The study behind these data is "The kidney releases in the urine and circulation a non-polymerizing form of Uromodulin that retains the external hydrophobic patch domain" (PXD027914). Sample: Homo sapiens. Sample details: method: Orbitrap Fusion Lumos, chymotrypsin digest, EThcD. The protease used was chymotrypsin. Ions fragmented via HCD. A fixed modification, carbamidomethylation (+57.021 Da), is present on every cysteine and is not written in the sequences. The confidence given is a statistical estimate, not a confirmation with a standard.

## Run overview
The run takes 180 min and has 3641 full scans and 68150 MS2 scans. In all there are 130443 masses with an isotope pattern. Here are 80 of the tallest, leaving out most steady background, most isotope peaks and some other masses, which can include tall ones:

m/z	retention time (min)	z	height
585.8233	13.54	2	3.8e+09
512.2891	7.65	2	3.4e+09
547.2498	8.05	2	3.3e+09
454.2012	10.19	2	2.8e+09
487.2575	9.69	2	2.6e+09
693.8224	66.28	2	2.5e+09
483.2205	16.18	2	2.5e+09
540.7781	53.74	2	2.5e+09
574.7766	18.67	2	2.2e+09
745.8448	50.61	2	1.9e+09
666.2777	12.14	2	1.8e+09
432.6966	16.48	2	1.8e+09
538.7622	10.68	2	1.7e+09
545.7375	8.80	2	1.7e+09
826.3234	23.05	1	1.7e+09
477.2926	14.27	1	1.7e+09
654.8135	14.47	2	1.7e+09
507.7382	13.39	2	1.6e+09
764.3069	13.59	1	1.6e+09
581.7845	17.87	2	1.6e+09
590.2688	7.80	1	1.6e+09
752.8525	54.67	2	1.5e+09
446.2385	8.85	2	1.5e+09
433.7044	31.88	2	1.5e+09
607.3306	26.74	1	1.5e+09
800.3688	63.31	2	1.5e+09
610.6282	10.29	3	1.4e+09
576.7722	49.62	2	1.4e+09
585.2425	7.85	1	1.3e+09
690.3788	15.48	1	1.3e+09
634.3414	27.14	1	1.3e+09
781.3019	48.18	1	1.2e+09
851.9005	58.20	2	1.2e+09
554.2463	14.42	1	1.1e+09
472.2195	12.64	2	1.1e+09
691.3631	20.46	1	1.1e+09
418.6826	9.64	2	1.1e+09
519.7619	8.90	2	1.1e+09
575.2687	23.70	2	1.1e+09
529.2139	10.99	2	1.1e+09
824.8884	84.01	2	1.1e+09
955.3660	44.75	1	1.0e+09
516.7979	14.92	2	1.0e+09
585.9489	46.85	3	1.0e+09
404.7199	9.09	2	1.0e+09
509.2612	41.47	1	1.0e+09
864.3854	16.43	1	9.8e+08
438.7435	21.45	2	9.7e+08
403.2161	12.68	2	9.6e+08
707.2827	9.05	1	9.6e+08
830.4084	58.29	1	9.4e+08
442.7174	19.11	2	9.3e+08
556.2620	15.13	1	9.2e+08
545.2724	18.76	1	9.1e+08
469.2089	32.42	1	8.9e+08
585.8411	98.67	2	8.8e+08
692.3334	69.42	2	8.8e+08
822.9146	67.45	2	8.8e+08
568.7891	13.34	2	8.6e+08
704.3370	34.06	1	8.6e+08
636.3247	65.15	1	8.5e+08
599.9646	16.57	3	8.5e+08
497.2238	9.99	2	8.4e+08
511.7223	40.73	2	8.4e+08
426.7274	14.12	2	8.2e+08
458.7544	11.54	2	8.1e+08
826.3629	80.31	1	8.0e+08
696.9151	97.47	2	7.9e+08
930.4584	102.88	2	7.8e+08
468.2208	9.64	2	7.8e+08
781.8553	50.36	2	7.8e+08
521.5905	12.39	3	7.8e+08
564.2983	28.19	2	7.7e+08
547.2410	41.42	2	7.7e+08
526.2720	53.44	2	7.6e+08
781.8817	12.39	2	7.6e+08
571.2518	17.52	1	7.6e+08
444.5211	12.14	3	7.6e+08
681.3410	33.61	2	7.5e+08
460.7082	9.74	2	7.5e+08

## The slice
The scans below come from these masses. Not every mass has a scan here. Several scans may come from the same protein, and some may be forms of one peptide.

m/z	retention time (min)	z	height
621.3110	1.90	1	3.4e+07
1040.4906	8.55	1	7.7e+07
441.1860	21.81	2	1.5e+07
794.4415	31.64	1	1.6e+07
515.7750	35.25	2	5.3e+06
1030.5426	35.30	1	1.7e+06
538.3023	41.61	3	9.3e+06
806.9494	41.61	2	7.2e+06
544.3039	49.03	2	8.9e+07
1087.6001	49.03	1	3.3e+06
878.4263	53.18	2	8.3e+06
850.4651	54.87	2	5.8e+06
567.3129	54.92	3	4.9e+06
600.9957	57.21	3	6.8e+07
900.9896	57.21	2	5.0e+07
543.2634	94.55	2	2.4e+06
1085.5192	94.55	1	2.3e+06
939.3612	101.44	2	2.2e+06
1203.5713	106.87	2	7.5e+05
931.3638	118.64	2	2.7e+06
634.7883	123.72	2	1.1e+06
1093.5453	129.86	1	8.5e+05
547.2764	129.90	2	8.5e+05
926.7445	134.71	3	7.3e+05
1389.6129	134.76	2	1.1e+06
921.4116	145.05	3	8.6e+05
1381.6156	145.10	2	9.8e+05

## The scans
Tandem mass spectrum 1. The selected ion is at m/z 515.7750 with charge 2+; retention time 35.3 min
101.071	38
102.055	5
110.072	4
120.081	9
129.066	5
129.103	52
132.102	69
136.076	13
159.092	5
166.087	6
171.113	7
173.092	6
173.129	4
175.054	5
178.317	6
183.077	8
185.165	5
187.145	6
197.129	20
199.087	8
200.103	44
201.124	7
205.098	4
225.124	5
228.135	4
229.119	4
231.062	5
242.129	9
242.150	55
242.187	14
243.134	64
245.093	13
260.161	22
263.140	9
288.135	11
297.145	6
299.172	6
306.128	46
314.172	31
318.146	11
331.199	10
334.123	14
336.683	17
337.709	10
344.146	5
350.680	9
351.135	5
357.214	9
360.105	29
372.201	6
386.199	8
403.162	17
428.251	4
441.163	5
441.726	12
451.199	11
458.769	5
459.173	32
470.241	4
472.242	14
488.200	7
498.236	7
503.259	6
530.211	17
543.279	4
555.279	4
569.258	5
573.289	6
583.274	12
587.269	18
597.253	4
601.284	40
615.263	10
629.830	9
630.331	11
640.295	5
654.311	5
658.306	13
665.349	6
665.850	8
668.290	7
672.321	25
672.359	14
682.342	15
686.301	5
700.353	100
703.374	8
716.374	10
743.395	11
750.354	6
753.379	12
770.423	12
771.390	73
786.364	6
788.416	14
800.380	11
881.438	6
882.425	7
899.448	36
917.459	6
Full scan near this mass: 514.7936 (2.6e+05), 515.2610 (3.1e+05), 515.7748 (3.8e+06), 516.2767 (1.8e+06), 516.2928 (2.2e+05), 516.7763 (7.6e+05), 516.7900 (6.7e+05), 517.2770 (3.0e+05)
Match: LKDDEVAQL - 99%
Peak annotations:
101.071,immonium Q
102.055,immonium E
132.102,y(1)
242.150,y(2)-H2O
242.187,b(2)
243.134,y(2)-NH3
260.161,y(2)
299.172,int. VAQ
314.172,y(3)-NH3
331.199,y(3)
344.146,int. DEV
350.680,b(6)++
357.214,b(3)
360.105,int. DDE
386.199,b(7)++
459.173,int. DDEV
472.242,b(4)
488.200,int. KDDE
573.289,a(5)
583.274,b(5)-H2O
601.284,b(5)
672.359,a(6)
682.342,b(6)-H2O
700.353,b(6)
743.395,a(7)
753.379,b(7)-H2O
771.390,b(7)
881.438,b(8)-H2O
882.425,b(8)-NH3
899.448,b(8)
917.459,y(8)

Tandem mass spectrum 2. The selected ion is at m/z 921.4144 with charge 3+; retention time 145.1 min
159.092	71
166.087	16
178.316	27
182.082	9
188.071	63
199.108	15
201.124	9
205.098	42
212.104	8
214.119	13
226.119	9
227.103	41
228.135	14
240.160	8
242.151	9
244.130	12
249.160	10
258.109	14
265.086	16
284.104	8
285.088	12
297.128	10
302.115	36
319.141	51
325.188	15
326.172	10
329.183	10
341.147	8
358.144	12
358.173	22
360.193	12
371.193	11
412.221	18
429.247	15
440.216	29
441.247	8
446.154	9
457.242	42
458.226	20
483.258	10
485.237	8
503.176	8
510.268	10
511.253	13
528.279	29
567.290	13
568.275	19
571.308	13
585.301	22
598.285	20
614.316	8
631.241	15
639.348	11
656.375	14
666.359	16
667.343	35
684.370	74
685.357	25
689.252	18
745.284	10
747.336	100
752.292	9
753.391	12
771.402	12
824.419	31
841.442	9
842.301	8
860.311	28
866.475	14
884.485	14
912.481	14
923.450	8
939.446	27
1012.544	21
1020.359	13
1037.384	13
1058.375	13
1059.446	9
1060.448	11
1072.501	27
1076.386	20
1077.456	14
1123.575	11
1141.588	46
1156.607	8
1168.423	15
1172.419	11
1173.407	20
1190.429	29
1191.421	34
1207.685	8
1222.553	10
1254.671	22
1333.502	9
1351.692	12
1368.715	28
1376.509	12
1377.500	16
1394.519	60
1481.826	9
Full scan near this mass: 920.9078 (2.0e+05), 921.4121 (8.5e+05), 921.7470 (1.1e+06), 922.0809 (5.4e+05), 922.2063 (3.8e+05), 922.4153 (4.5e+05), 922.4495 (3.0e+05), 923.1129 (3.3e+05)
Match: SGVNVAGVSLQELNPEMGTDNDSENW - 99%
Peak annotations:
159.092,immonium W
199.108,int. PE-CO
201.124,int. SL
205.098,y(1)
212.104,int. NP
214.119,int. VN
226.119,b(3)-H2O
227.103,int. PE
228.135,int. LN
242.151,int. LQ
244.130,b(3)
258.109,int. QE
302.115,y(2)-NH3
319.141,y(2)
325.188,int. LNP
329.183,int. SLQ
341.147,b(4)-NH3
358.144,int. PEM
358.173,b(4)
371.193,int. LQE
429.247,a(5)
440.216,b(5)-NH3
446.154,int. TDND
457.242,b(5)
458.226,int. SLQE
485.237,int. QELN
510.268,b(6)-H2O
511.253,b(6)-NH3
528.279,b(6)
567.290,b(7)-H2O
568.275,b(7)-NH3
585.301,b(7)
631.241,int. PEMGTD
656.375,a(8)
666.359,b(8)-H2O
667.343,b(8)-NH3
684.370,b(8)
753.391,b(9)-H2O
771.402,b(9)
866.475,b(10)-H2O
884.485,b(10)
1012.544,b(11)
1020.359,y(9)-NH3
1037.384,y(9)
1123.575,b(12)-H2O
1141.588,b(12)
1168.423,y(10)
1254.671,b(13)
1351.692,b(14)-NH3
1368.715,b(14)
1376.509,y(12)-H2O
1377.500,y(12)-NH3
1394.519,y(12)

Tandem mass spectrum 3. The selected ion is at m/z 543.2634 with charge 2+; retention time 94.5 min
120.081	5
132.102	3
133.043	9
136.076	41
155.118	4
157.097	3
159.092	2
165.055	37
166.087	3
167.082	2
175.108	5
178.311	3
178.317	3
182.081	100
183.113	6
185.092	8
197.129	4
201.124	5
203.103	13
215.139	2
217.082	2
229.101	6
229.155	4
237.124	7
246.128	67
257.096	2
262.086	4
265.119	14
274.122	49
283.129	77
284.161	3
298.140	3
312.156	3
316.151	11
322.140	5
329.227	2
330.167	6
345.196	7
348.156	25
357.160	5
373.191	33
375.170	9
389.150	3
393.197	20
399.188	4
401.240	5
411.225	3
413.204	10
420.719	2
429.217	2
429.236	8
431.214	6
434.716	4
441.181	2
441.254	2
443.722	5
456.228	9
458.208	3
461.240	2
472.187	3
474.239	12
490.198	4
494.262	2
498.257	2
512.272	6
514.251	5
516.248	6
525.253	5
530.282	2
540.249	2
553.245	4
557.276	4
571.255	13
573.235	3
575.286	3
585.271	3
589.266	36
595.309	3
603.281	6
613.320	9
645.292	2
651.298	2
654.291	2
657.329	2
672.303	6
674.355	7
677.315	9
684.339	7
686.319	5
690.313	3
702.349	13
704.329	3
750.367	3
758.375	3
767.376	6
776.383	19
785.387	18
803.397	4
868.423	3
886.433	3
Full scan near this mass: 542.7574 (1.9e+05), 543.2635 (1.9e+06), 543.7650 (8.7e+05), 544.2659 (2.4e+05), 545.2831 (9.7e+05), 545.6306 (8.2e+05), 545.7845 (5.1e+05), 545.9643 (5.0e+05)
Match: CLVTDLTTY - 99%
Peak annotations:
133.043,a(1)
136.076,immonium Y
175.108,int. TT-CO
182.081,y(1)
183.113,int. VT-H2O
185.092,int. TT-H2O
197.129,int. LT-H2O
201.124,int. VT
203.103,int. TT
215.139,int. LT
217.082,int. TD
246.128,a(2)
265.119,y(2)-H2O
274.122,b(2)
283.129,y(2)
298.140,int. VTD-H2O
312.156,int. TDL-H2O
316.151,int. VTD
330.167,int. TDL
345.196,a(3)
373.191,b(3)
429.236,int. LVTD
431.214,int. TDLT
456.228,b(4)-H2O
474.239,b(4)
571.255,b(5)-H2O
589.266,b(5)
674.355,a(6)
684.339,b(6)-H2O
702.349,b(6)
785.387,b(7)-H2O
803.397,b(7)
886.433,b(8)-H2O

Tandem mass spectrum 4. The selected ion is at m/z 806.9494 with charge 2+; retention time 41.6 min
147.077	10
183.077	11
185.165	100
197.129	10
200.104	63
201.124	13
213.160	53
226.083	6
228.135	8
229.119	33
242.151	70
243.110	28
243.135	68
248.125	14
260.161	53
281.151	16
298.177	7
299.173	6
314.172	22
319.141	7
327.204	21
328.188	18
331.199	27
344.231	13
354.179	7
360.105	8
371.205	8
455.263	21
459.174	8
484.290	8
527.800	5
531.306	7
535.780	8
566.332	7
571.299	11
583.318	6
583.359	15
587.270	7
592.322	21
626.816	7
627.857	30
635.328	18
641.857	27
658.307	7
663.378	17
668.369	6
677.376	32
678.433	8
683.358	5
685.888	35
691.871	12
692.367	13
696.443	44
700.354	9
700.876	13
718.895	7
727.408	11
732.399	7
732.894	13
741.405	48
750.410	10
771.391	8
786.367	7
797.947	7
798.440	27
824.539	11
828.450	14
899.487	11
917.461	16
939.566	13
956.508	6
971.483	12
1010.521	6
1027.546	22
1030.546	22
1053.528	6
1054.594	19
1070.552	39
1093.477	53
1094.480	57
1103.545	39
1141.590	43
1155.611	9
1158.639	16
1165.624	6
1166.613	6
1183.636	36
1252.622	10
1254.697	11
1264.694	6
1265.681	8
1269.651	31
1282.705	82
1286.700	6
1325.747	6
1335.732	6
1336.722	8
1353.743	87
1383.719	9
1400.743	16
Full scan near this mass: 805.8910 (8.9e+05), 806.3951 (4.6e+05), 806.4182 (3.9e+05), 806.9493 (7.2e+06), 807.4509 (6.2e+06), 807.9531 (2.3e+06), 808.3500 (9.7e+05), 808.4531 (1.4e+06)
Compared with scan 1, this peptide measures about 582.35 Da heavier. Recurring here: that scan's y(2), y(3) and y(8). Moved by the same mass: scan 1's b(2) to 824.539 (b(7) here), b(3) to 939.566 (b(8) here), b(4) to 1054.594 (b(9) here), b(5) to 1183.636 (b(10) here), b(6) to 1282.705 (b(11) here).
Match: VINQKLKDDEVAQL - 99%
Peak annotations:
185.165,a(2)
200.104,int. AQ
201.124,int. EV-CO
213.160,b(2)
228.135,int. IN
229.119,int. EV
242.151,y(2)-H2O
243.110,int. NQ
243.135,y(2)-NH3
260.161,y(2)
299.173,int. VAQ
314.172,y(3)-NH3
327.204,b(3)
331.199,y(3)
360.105,int. DDE
371.205,int. NQK
455.263,b(4)
459.174,int. DDEV
484.290,int. INQK
527.800,b(9)++
566.332,b(5)-NH3
583.318,b(10)-H2O++
583.359,b(5)
592.322,b(10)++
641.857,b(11)++
668.369,b(12)-H2O++
677.376,b(12)++
678.433,b(6)-H2O
691.871,y(12)-H2O++
692.367,y(12)-NH3++
696.443,b(6)
700.876,y(12)++
732.399,b(13)-H2O++
732.894,b(13)-NH3++
741.405,b(13)++
797.947,prec-H2O++
798.440,prec-NH3++
824.539,b(7)
917.461,y(8)
939.566,b(8)
1030.546,y(9)
1054.594,b(9)
1158.639,y(10)
1165.624,b(10)-H2O
1166.613,b(10)-NH3
1183.636,b(10)
1264.694,b(11)-H2O
1265.681,b(11)-NH3
1282.705,b(11)
1286.700,y(11)
1325.747,a(12)
1335.732,b(12)-H2O
1336.722,b(12)-NH3
1353.743,b(12)
1383.719,y(12)-NH3
1400.743,y(12)

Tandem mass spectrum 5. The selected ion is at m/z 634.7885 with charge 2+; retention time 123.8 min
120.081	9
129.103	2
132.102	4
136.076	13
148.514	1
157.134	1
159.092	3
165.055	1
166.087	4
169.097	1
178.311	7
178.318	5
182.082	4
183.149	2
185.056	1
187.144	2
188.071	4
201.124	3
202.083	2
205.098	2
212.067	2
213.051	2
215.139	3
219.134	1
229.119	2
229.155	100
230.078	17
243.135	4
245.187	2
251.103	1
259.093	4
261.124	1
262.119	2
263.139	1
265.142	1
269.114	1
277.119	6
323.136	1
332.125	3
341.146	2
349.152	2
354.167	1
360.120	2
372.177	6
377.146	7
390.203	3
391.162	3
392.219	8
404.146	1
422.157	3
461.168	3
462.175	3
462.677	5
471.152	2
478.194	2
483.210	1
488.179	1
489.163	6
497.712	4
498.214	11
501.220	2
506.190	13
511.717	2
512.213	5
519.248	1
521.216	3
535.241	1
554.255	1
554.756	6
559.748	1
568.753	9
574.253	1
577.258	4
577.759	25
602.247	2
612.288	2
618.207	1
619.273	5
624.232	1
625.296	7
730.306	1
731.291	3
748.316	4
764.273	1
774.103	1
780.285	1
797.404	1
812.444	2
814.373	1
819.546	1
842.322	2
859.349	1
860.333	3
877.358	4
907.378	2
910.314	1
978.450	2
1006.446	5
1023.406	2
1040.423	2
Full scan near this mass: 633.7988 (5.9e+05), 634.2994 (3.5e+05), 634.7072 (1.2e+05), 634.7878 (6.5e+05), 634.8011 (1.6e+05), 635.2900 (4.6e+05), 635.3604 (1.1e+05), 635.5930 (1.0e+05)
Match: DNFEIEEYPL - 99%
Peak annotations:
120.081,immonium F
132.102,y(1)
136.076,immonium Y
202.083,a(2)
212.067,b(2)-H2O
213.051,b(2)-NH3
215.139,int. EI-CO
229.155,y(2)
230.078,b(2)
243.135,int. EI
259.093,int. EE
261.124,int. YP
262.119,int. NF
277.119,int. FE
349.152,a(3)
354.167,int. EIE-H2O
360.120,b(3)-NH3
372.177,int. EIE
377.146,b(3)
390.203,int. FEI
391.162,int. NFE
392.219,y(3)
404.146,int. EEY-H2O
422.157,int. EEY
478.194,a(4)
488.179,b(4)-H2O
489.163,b(4)-NH3
501.220,int. EIEE
506.190,b(4)
519.248,int. FEIE
535.241,int. IEEY
602.247,b(5)-NH3
619.273,b(5)
730.306,b(6)-H2O
731.291,b(6)-NH3
748.316,b(6)
859.349,b(7)-H2O
860.333,b(7)-NH3
877.358,b(7)
1023.406,b(8)-NH3
1040.423,b(8)

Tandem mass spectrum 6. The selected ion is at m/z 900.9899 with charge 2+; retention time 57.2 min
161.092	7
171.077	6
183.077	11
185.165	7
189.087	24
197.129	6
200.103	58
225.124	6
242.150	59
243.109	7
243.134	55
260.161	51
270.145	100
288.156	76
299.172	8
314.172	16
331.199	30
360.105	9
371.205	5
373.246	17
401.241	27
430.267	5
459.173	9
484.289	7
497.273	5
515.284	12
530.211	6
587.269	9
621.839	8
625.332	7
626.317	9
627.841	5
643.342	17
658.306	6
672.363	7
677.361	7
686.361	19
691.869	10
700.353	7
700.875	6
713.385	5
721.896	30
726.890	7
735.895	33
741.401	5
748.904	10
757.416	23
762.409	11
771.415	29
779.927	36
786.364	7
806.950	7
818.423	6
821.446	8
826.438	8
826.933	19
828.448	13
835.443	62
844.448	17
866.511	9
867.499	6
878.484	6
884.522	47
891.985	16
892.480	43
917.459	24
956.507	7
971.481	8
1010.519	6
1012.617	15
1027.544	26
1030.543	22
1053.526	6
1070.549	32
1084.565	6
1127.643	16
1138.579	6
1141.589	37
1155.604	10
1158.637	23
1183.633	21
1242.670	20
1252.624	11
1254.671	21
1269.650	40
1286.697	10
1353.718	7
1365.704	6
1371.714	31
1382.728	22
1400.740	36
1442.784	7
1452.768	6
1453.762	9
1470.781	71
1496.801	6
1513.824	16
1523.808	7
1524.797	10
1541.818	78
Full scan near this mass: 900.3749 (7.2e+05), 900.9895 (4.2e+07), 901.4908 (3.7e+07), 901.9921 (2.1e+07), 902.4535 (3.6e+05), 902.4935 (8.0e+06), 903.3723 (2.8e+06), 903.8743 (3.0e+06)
Against scan 4, this peptide measures about 188.08 Da heavier. Shared peaks include scan 4's y(2), y(3), y(8), y(9), y(10), y(11), y(12) and y(12)++. Moved by the same mass: that scan's b(2) to 401.241 (b(4) here), b(3) to 515.284 (b(5) here), b(4) to 643.342 (b(6) here), b(6) to 884.522 (b(8) here), b(7) to 1012.617 (b(9) here).
Match: TSVINQKLKDDEVAQL - 99%
Peak annotations:
161.092,a(2)
171.077,b(2)-H2O
189.087,b(2)
200.103,int. AQ
242.150,y(2)-H2O
243.109,int. NQ
243.134,y(2)-NH3
260.161,y(2)
270.145,b(3)-H2O
288.156,b(3)
299.172,int. VAQ
314.172,y(3)-NH3
331.199,y(3)
360.105,int. DDE
371.205,int. NQK
373.246,a(4)
401.241,b(4)
430.267,y(4)
459.173,int. DDEV
484.289,int. INQK
497.273,b(5)-H2O
515.284,b(5)
621.839,b(11)++
625.332,b(6)-H2O
626.317,b(6)-NH3
643.342,b(6)
677.361,b(12)-H2O++
686.361,b(12)++
691.869,y(12)-H2O++
700.875,y(12)++
726.890,b(13)-H2O++
735.895,b(13)++
748.904,y(13)-NH3++
757.416,y(13)++
762.409,b(14)-H2O++
771.415,b(14)++
806.950,y(14)++
826.438,b(15)-H2O++
826.933,b(15)-NH3++
835.443,b(15)++
866.511,b(8)-H2O
867.499,b(8)-NH3
884.522,b(8)
891.985,prec-H2O++
892.480,prec-NH3++
917.459,y(8)
1012.617,b(9)
1030.543,y(9)
1127.643,b(10)
1158.637,y(10)
1242.670,b(11)
1286.697,y(11)
1371.714,b(12)
1382.728,y(12)-H2O
1400.740,y(12)
1442.784,a(13)
1452.768,b(13)-H2O
1453.762,b(13)-NH3
1470.781,b(13)
1496.801,y(13)-NH3
1513.824,y(13)
1523.808,b(14)-H2O
1524.797,b(14)-NH3
1541.818,b(14)

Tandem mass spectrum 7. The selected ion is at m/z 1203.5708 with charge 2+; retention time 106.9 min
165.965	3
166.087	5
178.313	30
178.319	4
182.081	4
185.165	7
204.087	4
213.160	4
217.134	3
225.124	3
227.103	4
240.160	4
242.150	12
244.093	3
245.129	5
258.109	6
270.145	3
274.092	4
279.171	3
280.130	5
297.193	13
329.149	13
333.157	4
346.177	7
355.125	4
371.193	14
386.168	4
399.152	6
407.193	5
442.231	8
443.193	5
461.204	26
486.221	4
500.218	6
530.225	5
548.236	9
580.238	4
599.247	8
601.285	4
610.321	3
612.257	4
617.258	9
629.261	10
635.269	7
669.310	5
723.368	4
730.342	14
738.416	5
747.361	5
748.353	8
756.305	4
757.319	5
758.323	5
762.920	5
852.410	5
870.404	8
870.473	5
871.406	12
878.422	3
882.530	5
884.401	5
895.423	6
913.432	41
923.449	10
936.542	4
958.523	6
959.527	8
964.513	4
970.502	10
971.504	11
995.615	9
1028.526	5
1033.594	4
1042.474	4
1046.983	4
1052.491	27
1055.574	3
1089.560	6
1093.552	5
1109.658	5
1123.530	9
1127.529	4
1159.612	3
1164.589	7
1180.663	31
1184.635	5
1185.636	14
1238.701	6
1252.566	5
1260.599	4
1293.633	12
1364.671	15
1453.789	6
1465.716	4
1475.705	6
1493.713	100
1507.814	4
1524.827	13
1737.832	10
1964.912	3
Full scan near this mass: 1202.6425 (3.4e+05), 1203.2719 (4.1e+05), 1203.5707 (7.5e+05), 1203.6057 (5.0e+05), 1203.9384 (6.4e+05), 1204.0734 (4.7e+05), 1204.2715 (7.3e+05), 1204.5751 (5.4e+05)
Match: IQEAPAKPEEAEAEPFTDSSLF - 99%
Peak annotations:
166.087,y(1)
225.124,b(2)-NH3
242.150,b(2)
279.171,y(2)
297.193,int. PAK
346.177,int. PFT
371.193,b(3)
442.231,b(4)
461.204,int. PFTD
548.236,int. PFTDS
610.321,b(6)
635.269,int. PFTDSS
669.310,y(6)
738.416,b(7)
747.361,b(14)++
895.423,y(8)-H2O
913.432,y(8)
964.513,b(9)
1042.474,y(9)
1093.552,b(10)
1164.589,b(11)
1293.633,b(12)
1364.671,b(13)
1465.716,a(14)
1475.705,b(14)-H2O
1493.713,b(14)
1737.832,b(16)
1964.912,y(18)

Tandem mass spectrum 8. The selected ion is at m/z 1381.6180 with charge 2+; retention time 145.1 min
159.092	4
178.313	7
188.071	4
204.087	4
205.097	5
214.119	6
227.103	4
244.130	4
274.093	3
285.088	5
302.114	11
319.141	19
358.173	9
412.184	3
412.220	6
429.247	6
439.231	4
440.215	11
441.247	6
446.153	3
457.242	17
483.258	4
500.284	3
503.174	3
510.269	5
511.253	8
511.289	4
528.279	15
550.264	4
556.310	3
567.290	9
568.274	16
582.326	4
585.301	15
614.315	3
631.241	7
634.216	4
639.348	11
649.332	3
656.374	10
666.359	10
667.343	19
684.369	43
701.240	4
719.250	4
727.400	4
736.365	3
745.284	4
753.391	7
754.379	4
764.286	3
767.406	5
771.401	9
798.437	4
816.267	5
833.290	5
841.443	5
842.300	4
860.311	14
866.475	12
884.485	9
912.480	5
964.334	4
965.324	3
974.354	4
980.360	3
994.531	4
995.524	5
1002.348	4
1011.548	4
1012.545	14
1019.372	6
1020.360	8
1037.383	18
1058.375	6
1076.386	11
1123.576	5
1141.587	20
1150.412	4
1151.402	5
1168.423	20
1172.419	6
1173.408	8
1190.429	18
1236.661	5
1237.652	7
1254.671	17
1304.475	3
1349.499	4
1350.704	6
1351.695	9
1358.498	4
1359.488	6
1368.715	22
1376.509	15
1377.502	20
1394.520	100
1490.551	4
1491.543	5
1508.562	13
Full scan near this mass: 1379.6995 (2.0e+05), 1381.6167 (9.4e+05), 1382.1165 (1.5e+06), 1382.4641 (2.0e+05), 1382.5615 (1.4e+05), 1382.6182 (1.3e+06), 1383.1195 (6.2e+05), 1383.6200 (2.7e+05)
Same neutral mass as scan 2, in a different charge state and at about the same time. The peaks in common include scan 2's b(12), b(13), b(14), y(1), y(2), y(9), y(10) and y(12).
Match: SGVNVAGVSLQELNPEMGTDNDSENW - 99%
Peak annotations:
159.092,immonium W
205.097,y(1)
214.119,int. VN
227.103,int. PE
244.130,b(3)
302.114,y(2)-NH3
319.141,y(2)
358.173,b(4)
429.247,a(5)
439.231,b(5)-H2O
440.215,b(5)-NH3
446.153,int. TDND
457.242,b(5)
500.284,a(6)
510.269,b(6)-H2O
511.253,b(6)-NH3
528.279,b(6)
567.290,b(7)-H2O
568.274,b(7)-NH3
585.301,b(7)
631.241,int. PEMGTD
656.374,a(8)
666.359,b(8)-H2O
667.343,b(8)-NH3
684.369,b(8)
753.391,b(9)-H2O
754.379,b(9)-NH3
764.286,y(6)
771.401,b(9)
866.475,b(10)-H2O
884.485,b(10)
980.360,y(8)
994.531,b(11)-H2O
995.524,b(11)-NH3
1012.545,b(11)
1019.372,y(9)-H2O
1020.360,y(9)-NH3
1037.383,y(9)
1123.576,b(12)-H2O
1141.587,b(12)
1150.412,y(10)-H2O
1151.402,y(10)-NH3
1168.423,y(10)
1236.661,b(13)-H2O
1237.652,b(13)-NH3
1254.671,b(13)
1350.704,b(14)-H2O
1351.695,b(14)-NH3
1368.715,b(14)
1376.509,y(12)-H2O
1377.502,y(12)-NH3
1394.520,y(12)
1490.551,y(13)-H2O
1491.543,y(13)-NH3
1508.562,y(13)

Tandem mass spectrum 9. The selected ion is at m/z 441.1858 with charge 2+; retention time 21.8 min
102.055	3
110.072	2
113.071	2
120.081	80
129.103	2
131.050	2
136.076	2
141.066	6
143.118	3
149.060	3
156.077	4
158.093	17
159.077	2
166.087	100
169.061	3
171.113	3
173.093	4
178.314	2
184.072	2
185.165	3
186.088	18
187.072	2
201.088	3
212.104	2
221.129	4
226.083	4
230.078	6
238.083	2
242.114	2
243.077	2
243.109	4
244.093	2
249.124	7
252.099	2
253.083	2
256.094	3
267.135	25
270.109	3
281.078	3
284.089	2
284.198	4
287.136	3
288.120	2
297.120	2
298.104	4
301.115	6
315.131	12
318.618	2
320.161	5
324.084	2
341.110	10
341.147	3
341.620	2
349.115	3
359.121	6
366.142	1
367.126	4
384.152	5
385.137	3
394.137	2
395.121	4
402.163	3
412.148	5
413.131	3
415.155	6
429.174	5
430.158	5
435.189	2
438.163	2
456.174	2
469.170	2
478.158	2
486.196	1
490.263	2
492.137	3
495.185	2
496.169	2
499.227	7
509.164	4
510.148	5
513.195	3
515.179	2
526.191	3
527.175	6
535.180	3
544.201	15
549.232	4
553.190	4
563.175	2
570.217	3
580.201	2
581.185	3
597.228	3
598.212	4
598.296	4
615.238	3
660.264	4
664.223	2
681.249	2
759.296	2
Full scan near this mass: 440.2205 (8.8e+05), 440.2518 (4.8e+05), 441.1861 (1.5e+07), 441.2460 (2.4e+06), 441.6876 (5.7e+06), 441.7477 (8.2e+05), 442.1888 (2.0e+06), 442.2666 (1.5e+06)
Match: unidentified

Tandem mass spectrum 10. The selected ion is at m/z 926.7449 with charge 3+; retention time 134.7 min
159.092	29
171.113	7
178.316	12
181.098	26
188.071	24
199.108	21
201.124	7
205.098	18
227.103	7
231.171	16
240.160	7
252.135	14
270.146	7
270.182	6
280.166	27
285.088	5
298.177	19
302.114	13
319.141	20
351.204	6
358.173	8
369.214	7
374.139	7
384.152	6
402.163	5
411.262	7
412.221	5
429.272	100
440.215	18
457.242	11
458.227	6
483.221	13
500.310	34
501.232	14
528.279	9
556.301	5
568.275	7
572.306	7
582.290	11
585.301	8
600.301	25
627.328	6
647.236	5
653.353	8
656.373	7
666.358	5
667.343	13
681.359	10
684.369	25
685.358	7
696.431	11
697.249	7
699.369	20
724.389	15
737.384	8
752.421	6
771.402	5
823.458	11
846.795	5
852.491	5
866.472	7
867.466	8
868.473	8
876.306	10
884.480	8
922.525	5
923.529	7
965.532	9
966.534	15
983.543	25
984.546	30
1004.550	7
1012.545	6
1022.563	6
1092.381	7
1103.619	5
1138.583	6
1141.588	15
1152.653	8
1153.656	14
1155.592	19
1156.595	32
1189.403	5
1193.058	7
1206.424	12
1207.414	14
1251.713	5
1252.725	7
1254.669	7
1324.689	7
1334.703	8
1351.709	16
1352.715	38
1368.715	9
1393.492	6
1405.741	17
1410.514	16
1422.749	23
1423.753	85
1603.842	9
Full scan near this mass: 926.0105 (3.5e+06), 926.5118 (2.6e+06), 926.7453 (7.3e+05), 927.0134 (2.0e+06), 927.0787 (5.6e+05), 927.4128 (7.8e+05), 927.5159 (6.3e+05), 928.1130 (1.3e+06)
Against scan 8, the neutral mass is about 15.99 Da heavier. Shared peaks include scan 8's b(9), b(10), b(11), b(12), b(13), b(14), y(1) and y(2). Shifted by that mass: that scan's y(12) to 1410.514.
Match: SGVNVAGVSLQELNPEM(+15.99)GTDNDSENW - 99%
Peak annotations:
159.092,immonium W
205.098,y(1)
302.114,y(2)-NH3
319.141,y(2)
358.173,b(4)
374.139,int. PEM(+15.99)
440.215,b(5)-NH3
457.242,b(5)
458.227,int. SLQE
528.279,b(6)
568.275,b(7)-NH3
585.301,b(7)
647.236,int. PEM(+15.99)GTD
656.373,a(8)
666.358,b(8)-H2O
667.343,b(8)-NH3
684.369,b(8)
771.402,b(9)
866.472,b(10)-H2O
867.466,b(10)-NH3
868.473,b(10)-NH3 isotope
884.480,b(10)
984.546,a(11)
1012.545,b(11)
1141.588,b(12)
1254.669,b(13)
1368.715,b(14)
1393.492,y(12)-NH3
1410.514,y(12)

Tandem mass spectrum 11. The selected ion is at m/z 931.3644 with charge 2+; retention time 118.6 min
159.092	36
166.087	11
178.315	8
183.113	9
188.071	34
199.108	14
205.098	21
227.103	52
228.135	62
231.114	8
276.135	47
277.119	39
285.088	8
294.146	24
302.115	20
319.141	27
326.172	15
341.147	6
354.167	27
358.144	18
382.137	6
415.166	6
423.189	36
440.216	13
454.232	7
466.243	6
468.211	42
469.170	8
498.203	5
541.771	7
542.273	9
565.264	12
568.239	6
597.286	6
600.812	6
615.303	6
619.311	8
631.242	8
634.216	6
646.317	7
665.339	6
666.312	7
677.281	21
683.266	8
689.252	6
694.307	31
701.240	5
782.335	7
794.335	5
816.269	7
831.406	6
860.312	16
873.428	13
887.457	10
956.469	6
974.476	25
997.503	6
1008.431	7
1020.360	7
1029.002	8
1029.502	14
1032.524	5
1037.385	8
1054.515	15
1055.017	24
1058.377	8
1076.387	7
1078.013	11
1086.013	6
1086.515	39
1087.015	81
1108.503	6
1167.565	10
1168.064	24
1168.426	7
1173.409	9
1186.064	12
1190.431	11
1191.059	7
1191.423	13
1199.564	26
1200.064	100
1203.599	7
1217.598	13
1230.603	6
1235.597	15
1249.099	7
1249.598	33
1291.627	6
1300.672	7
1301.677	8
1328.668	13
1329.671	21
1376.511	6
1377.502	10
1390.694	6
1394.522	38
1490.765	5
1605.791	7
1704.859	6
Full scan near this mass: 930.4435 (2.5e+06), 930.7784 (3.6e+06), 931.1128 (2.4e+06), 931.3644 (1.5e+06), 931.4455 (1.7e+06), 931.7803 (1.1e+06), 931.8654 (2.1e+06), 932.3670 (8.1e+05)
Against scan 2, this peptide measures about 900.51 Da lighter. Shared peaks include that scan's y(1), y(2), y(9), y(10) and y(12). Shifted by that mass: that scan's b(13) to 354.167 (b(3) here), b(14) to 468.211 (b(4) here).
Match: (-17.03)-QELNPEMGTDNDSENW - 90%
Peak annotations:
159.092,immonium W
205.098,y(1)
302.115,y(2)-NH3
319.141,y(2)
326.172,a(3)
341.147,int. NPE
354.167,b(3)
358.144,int. PEM
415.166,int. PEMG
440.216,a(4)
454.232,int. ELNP
468.211,b(4)
565.264,b(5)
631.242,int. PEMGTD
666.312,a(6)
677.281,b(6)-NH3
694.307,b(6)
1020.360,y(9)-NH3
1037.385,y(9)
1168.426,y(10)
1376.511,y(12)-H2O
1377.502,y(12)-NH3
1394.522,y(12)

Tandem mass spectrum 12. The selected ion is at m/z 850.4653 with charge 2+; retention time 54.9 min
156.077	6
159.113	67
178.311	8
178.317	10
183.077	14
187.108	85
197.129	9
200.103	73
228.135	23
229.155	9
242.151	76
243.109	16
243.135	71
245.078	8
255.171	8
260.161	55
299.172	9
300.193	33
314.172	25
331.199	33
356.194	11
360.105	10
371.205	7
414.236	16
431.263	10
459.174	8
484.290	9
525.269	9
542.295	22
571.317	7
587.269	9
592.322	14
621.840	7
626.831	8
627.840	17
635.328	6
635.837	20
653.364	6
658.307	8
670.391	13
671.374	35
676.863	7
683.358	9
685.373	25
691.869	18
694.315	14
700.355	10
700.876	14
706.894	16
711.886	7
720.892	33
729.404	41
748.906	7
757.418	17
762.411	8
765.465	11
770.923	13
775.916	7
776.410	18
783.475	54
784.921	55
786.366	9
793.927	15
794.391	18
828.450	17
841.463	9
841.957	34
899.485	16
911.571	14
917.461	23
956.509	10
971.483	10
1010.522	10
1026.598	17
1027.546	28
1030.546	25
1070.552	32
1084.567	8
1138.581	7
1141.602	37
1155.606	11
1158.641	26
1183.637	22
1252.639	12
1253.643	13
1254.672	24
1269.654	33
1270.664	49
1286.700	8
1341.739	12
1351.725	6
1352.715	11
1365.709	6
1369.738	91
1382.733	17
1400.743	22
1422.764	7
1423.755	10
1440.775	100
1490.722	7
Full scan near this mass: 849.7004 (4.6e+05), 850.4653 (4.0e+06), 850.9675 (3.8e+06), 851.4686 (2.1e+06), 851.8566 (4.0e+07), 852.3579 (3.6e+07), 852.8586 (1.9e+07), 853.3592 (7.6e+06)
Against scan 4, this peptide measures about 87.03 Da heavier. Shared peaks include that scan's y(2), y(3), y(8), y(9), y(10), y(11), y(12) and y(12)++. Moved by the same mass: that scan's b(2) to 300.193 (b(3) here), b(3) to 414.236 (b(4) here), b(4) to 542.295 (b(5) here), b(5) to 670.391 (b(6) here), b(6) to 783.475 (b(7) here).
Match: SVINQKLKDDEVAQL - 99%
Peak annotations:
159.113,a(2)
187.108,b(2)
200.103,int. AQ
228.135,int. IN
242.151,y(2)-H2O
243.109,int. NQ
243.135,y(2)-NH3
245.078,int. DE
260.161,y(2)
299.172,int. VAQ
300.193,b(3)
314.172,y(3)-NH3
331.199,y(3)
356.194,int. INQ
360.105,int. DDE
371.205,int. NQK
414.236,b(4)
459.174,int. DDEV
484.290,int. INQK
525.269,b(5)-NH3
542.295,b(5)
571.317,b(10)++
626.831,b(11)-H2O++
635.837,b(11)++
653.364,b(6)-NH3
670.391,b(6)
676.863,b(12)-NH3++
685.373,b(12)++
691.869,y(12)-H2O++
700.876,y(12)++
711.886,b(13)-H2O++
720.892,b(13)++
748.906,y(13)-NH3++
757.418,y(13)++
765.465,b(7)-H2O
775.916,b(14)-H2O++
776.410,b(14)-NH3++
783.475,b(7)
784.921,b(14)++
841.463,prec-H2O++
841.957,prec-NH3++
911.571,b(8)
917.461,y(8)
1026.598,b(9)
1030.546,y(9)
1158.641,y(10)
1253.643,b(11)-NH3
1270.664,b(11)
1286.700,y(11)
1341.739,a(12)
1351.725,b(12)-H2O
1352.715,b(12)-NH3
1369.738,b(12)
1382.733,y(12)-H2O
1400.743,y(12)
1422.764,b(13)-H2O
1423.755,b(13)-NH3
1440.775,b(13)

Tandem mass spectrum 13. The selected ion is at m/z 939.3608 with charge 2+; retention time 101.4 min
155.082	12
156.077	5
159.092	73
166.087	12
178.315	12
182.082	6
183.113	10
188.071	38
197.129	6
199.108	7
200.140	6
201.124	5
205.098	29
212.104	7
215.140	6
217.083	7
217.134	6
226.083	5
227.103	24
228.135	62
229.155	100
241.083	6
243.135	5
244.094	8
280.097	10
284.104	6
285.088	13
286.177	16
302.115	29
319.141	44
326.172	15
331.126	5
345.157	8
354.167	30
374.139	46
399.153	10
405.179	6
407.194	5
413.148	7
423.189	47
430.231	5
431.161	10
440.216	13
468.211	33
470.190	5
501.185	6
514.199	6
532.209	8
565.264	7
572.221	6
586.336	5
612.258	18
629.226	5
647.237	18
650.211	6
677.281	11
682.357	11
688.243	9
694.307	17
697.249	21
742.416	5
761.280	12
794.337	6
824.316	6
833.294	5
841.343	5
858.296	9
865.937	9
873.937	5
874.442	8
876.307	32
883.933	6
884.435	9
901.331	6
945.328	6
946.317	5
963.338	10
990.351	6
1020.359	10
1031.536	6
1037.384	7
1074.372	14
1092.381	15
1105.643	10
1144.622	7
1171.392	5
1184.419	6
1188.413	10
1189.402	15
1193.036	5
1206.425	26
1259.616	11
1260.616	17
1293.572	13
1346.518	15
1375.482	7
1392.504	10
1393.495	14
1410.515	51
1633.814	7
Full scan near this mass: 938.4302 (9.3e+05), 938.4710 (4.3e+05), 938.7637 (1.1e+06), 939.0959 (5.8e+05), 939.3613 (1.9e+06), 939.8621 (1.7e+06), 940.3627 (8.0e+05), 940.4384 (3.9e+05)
Against scan 11, this peptide measures about 15.99 Da heavier. The peaks in common include that scan's b(3), b(4), b(5), b(6), y(1), y(2) and y(9). Shifted by that mass: that scan's y(10) to 1184.419, y(12) to 1410.515.
Match: (-17.03)-QELNPEM(+15.99)GTDNDSENW - 99%
Peak annotations:
159.092,immonium W
205.098,y(1)
241.083,b(2)
302.115,y(2)-NH3
319.141,y(2)
326.172,a(3)
331.126,int. TDN
354.167,b(3)
374.139,int. PEM(+15.99)
431.161,y(3)-NH3
440.216,a(4)
468.211,b(4)
532.209,int. PEM(+15.99)GT
565.264,b(5)
647.237,int. PEM(+15.99)GTD
677.281,b(6)-NH3
694.307,b(6)
824.316,b(7)-NH3
841.343,b(7)
963.338,y(8)-NH3
1020.359,y(9)-NH3
1037.384,y(9)
1184.419,y(10)
1346.518,y(12)-CH4SO
1392.504,y(12)-H2O
1393.495,y(12)-NH3
1410.515,y(12)

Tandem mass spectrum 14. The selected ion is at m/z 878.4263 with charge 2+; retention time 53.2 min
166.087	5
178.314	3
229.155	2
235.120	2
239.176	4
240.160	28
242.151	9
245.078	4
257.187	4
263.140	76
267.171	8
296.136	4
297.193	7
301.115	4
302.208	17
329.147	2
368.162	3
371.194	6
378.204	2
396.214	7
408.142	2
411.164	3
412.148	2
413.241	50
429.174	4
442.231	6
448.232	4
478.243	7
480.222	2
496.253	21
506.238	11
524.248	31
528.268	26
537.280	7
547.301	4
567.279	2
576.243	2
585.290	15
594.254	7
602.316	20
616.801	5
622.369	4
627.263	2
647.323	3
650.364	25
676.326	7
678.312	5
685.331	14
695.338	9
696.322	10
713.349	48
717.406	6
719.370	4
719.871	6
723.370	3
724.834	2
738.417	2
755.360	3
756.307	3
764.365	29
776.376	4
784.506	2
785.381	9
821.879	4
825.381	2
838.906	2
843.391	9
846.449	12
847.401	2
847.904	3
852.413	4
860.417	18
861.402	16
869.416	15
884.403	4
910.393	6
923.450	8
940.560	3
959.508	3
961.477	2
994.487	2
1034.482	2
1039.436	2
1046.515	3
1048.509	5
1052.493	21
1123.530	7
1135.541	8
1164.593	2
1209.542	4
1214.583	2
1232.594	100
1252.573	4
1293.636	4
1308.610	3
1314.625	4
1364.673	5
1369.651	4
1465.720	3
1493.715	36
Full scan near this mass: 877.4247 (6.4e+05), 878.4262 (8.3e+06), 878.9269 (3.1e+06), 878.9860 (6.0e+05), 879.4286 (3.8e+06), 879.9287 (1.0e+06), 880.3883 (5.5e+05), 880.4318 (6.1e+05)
Compared with scan 7, the neutral mass is about 650.29 Da lighter. Shared peaks include scan 7's b(3), b(4), b(7), b(11), b(12), b(13), b(14) and y(1). Shifted by that mass: that scan's y(8) to 263.140 (y(2) here), y(18) to 1314.625 (y(12) here).
Match: IQEAPAKPEEAEAEPF - 99%
Peak annotations:
166.087,y(1)
242.151,b(2)
263.140,y(2)
371.194,b(3)
442.231,b(4)
647.323,b(12)++
738.417,b(7)
821.879,y(15)++
869.416,prec-H2O++
1164.593,b(11)
1293.636,b(12)
1314.625,y(12)
1364.673,b(13)
1465.720,a(14)
1493.715,b(14)

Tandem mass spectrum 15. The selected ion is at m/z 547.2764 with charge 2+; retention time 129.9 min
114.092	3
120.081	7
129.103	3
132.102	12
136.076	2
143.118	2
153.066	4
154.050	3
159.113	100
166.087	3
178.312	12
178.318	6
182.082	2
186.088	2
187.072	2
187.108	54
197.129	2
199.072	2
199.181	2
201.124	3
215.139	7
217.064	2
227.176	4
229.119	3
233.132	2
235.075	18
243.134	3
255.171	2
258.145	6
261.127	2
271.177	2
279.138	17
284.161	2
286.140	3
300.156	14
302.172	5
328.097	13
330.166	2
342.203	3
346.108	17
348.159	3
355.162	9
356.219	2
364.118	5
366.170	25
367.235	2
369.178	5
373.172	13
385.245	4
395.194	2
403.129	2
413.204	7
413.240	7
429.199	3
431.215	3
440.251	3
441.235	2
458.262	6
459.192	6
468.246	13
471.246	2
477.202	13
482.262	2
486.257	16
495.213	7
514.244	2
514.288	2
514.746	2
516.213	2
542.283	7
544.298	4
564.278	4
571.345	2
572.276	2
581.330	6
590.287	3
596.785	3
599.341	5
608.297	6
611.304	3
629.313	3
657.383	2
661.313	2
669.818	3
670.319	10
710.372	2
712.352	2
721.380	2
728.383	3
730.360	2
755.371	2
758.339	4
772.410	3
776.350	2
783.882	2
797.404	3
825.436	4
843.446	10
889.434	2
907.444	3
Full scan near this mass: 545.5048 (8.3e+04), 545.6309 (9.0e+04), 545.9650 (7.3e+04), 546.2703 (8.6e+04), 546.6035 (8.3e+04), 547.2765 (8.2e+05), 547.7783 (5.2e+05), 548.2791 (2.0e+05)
Match: SVADLIESM(+15.99)L - 99%
Peak annotations:
114.092,y(1)-H2O
132.102,y(1)
159.113,a(2)
187.072,int. AD
187.108,b(2)
199.181,int. LI-CO
201.124,int. DL-CO
215.139,y(2)-CH4SO
217.064,int. SM(+15.99)-H2O
227.176,int. LI
229.119,int. DL
235.075,int. SM(+15.99)
243.134,int. IE
258.145,b(3)
261.127,y(2)-H2O
279.138,y(2)
286.140,int. VAD
300.156,int. ADL
302.172,y(3)-CH4SO
330.166,int. IES
342.203,int. DLI
346.108,int. ESM(+15.99)-H2O
348.159,y(3)-H2O
355.162,b(4)-H2O
356.219,int. LIE
364.118,int. ESM(+15.99)
366.170,y(3)
373.172,b(4)
413.240,int. ADLI
431.215,y(4)-CH4SO
458.262,a(5)
468.246,b(5)-H2O
471.246,int. DLIE
477.202,y(4)-H2O
486.257,b(5)
495.213,y(4)
544.298,y(5)-CH4SO
571.345,a(6)
581.330,b(6)-H2O
590.287,y(5)-H2O
599.341,b(6)
608.297,y(5)
657.383,y(6)-CH4SO
710.372,b(7)-H2O
721.380,y(6)
728.383,b(7)
772.410,y(7)-CH4SO
797.404,b(8)-H2O
843.446,y(8)-CH4SO
889.434,y(8)-H2O
907.444,y(8)

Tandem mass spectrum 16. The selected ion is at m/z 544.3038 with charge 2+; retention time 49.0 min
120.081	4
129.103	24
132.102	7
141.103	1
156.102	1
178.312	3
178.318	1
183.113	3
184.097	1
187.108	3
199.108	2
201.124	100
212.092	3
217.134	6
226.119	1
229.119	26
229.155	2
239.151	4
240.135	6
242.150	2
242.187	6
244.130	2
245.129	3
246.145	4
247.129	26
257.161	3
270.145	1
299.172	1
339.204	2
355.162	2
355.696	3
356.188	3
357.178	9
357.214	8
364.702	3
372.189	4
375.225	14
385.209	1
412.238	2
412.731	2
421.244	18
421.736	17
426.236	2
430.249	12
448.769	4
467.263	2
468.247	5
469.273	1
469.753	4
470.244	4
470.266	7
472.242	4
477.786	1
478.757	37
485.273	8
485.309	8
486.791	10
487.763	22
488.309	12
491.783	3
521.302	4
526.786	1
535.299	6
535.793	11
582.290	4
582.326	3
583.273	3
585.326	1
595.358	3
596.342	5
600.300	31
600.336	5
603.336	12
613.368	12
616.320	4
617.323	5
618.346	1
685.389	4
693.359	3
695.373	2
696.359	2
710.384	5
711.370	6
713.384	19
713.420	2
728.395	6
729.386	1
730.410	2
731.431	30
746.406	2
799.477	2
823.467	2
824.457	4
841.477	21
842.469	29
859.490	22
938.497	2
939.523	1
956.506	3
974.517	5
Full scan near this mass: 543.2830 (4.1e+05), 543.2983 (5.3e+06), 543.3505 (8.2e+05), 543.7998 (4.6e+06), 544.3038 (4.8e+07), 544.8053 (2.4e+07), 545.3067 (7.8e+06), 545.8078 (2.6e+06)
Match: DIQKDLKDL - 99%
Peak annotations:
132.102,y(1)
201.124,a(2)
229.119,b(2)
242.150,int. IQ
242.187,int. LK
244.130,int. KD
247.129,y(2)
257.161,int. QK
357.178,b(3)
357.214,y(3)-H2O
372.189,int. QKD
375.225,y(3)
412.238,b(7)-H2O++
412.731,b(7)-NH3++
421.244,b(7)++
421.736,y(7)-NH3++
430.249,y(7)++
467.263,b(4)-H2O
468.247,b(4)-NH3
469.753,b(8)-H2O++
470.244,b(8)-NH3++
472.242,int. DLKD
477.786,y(8)-H2O++
478.757,b(8)++
485.273,b(4)
485.309,int. KDLK
486.791,y(8)++
488.309,y(4)
535.299,prec-H2O++
535.793,prec-NH3++
582.290,b(5)-H2O
583.273,b(5)-NH3
585.326,y(5)-H2O
600.300,b(5)
603.336,y(5)
685.389,a(6)
695.373,b(6)-H2O
696.359,b(6)-NH3
713.384,b(6)
713.420,y(6)-H2O
731.431,y(6)
823.467,b(7)-H2O
824.457,b(7)-NH3
841.477,b(7)
842.469,y(7)-NH3
859.490,y(7)
938.497,b(8)-H2O
956.506,b(8)

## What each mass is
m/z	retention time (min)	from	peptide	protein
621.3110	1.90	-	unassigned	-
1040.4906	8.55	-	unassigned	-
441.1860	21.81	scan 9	unassigned	-
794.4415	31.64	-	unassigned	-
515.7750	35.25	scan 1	LKDDEVAQL	LDHB
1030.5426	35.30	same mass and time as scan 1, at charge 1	LKDDEVAQL	LDHB
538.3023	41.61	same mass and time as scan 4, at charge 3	VINQKLKDDEVAQL	LDHB
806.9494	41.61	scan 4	VINQKLKDDEVAQL	LDHB
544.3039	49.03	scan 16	DIQKDLKDL	LDHB
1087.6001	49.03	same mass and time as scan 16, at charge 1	DIQKDLKDL	LDHB
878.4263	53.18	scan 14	IQEAPAKPEEAEAEPF	GALNT18
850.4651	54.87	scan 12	SVINQKLKDDEVAQL	LDHB
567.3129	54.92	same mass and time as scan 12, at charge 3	SVINQKLKDDEVAQL	LDHB
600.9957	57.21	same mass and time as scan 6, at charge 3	TSVINQKLKDDEVAQL	LDHB
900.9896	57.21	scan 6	TSVINQKLKDDEVAQL	LDHB
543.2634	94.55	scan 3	CLVTDLTTY	-
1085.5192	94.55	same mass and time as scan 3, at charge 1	CLVTDLTTY	-
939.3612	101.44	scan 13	(-17.03)-QELNPEM(+15.99)GTDNDSENW	LDHB
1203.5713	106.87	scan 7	IQEAPAKPEEAEAEPFTDSSLF	GALNT18
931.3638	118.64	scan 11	(-17.03)-QELNPEMGTDNDSENW	LDHB
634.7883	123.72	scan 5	DNFEIEEYPL	GALNT18
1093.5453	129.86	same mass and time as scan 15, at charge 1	SVADLIESM(+15.99)L	LDHB
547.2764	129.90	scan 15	SVADLIESM(+15.99)L	LDHB
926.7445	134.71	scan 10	SGVNVAGVSLQELNPEM(+15.99)GTDNDSENW	LDHB
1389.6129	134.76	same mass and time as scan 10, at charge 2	SGVNVAGVSLQELNPEM(+15.99)GTDNDSENW	LDHB
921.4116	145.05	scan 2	SGVNVAGVSLQELNPEMGTDNDSENW	LDHB
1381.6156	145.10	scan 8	SGVNVAGVSLQELNPEMGTDNDSENW	LDHB

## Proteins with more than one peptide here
- Scans 1, 2, 4, 6, 8, 10, 11, 12, 13, 15 and 16: 8 peptides of L-lactate dehydrogenase B chain (LDHB, P07195). These scans cover residues 203-228, 256-265, 302-317 and 326-334 of its 334 residues.
- Scans 5, 7 and 14: 3 peptides of Polypeptide N-acetylgalactosaminyltransferase 18 (GALNT18, Q6P9A2). These scans cover residues 77-98 and 286-295 of its 607 residues.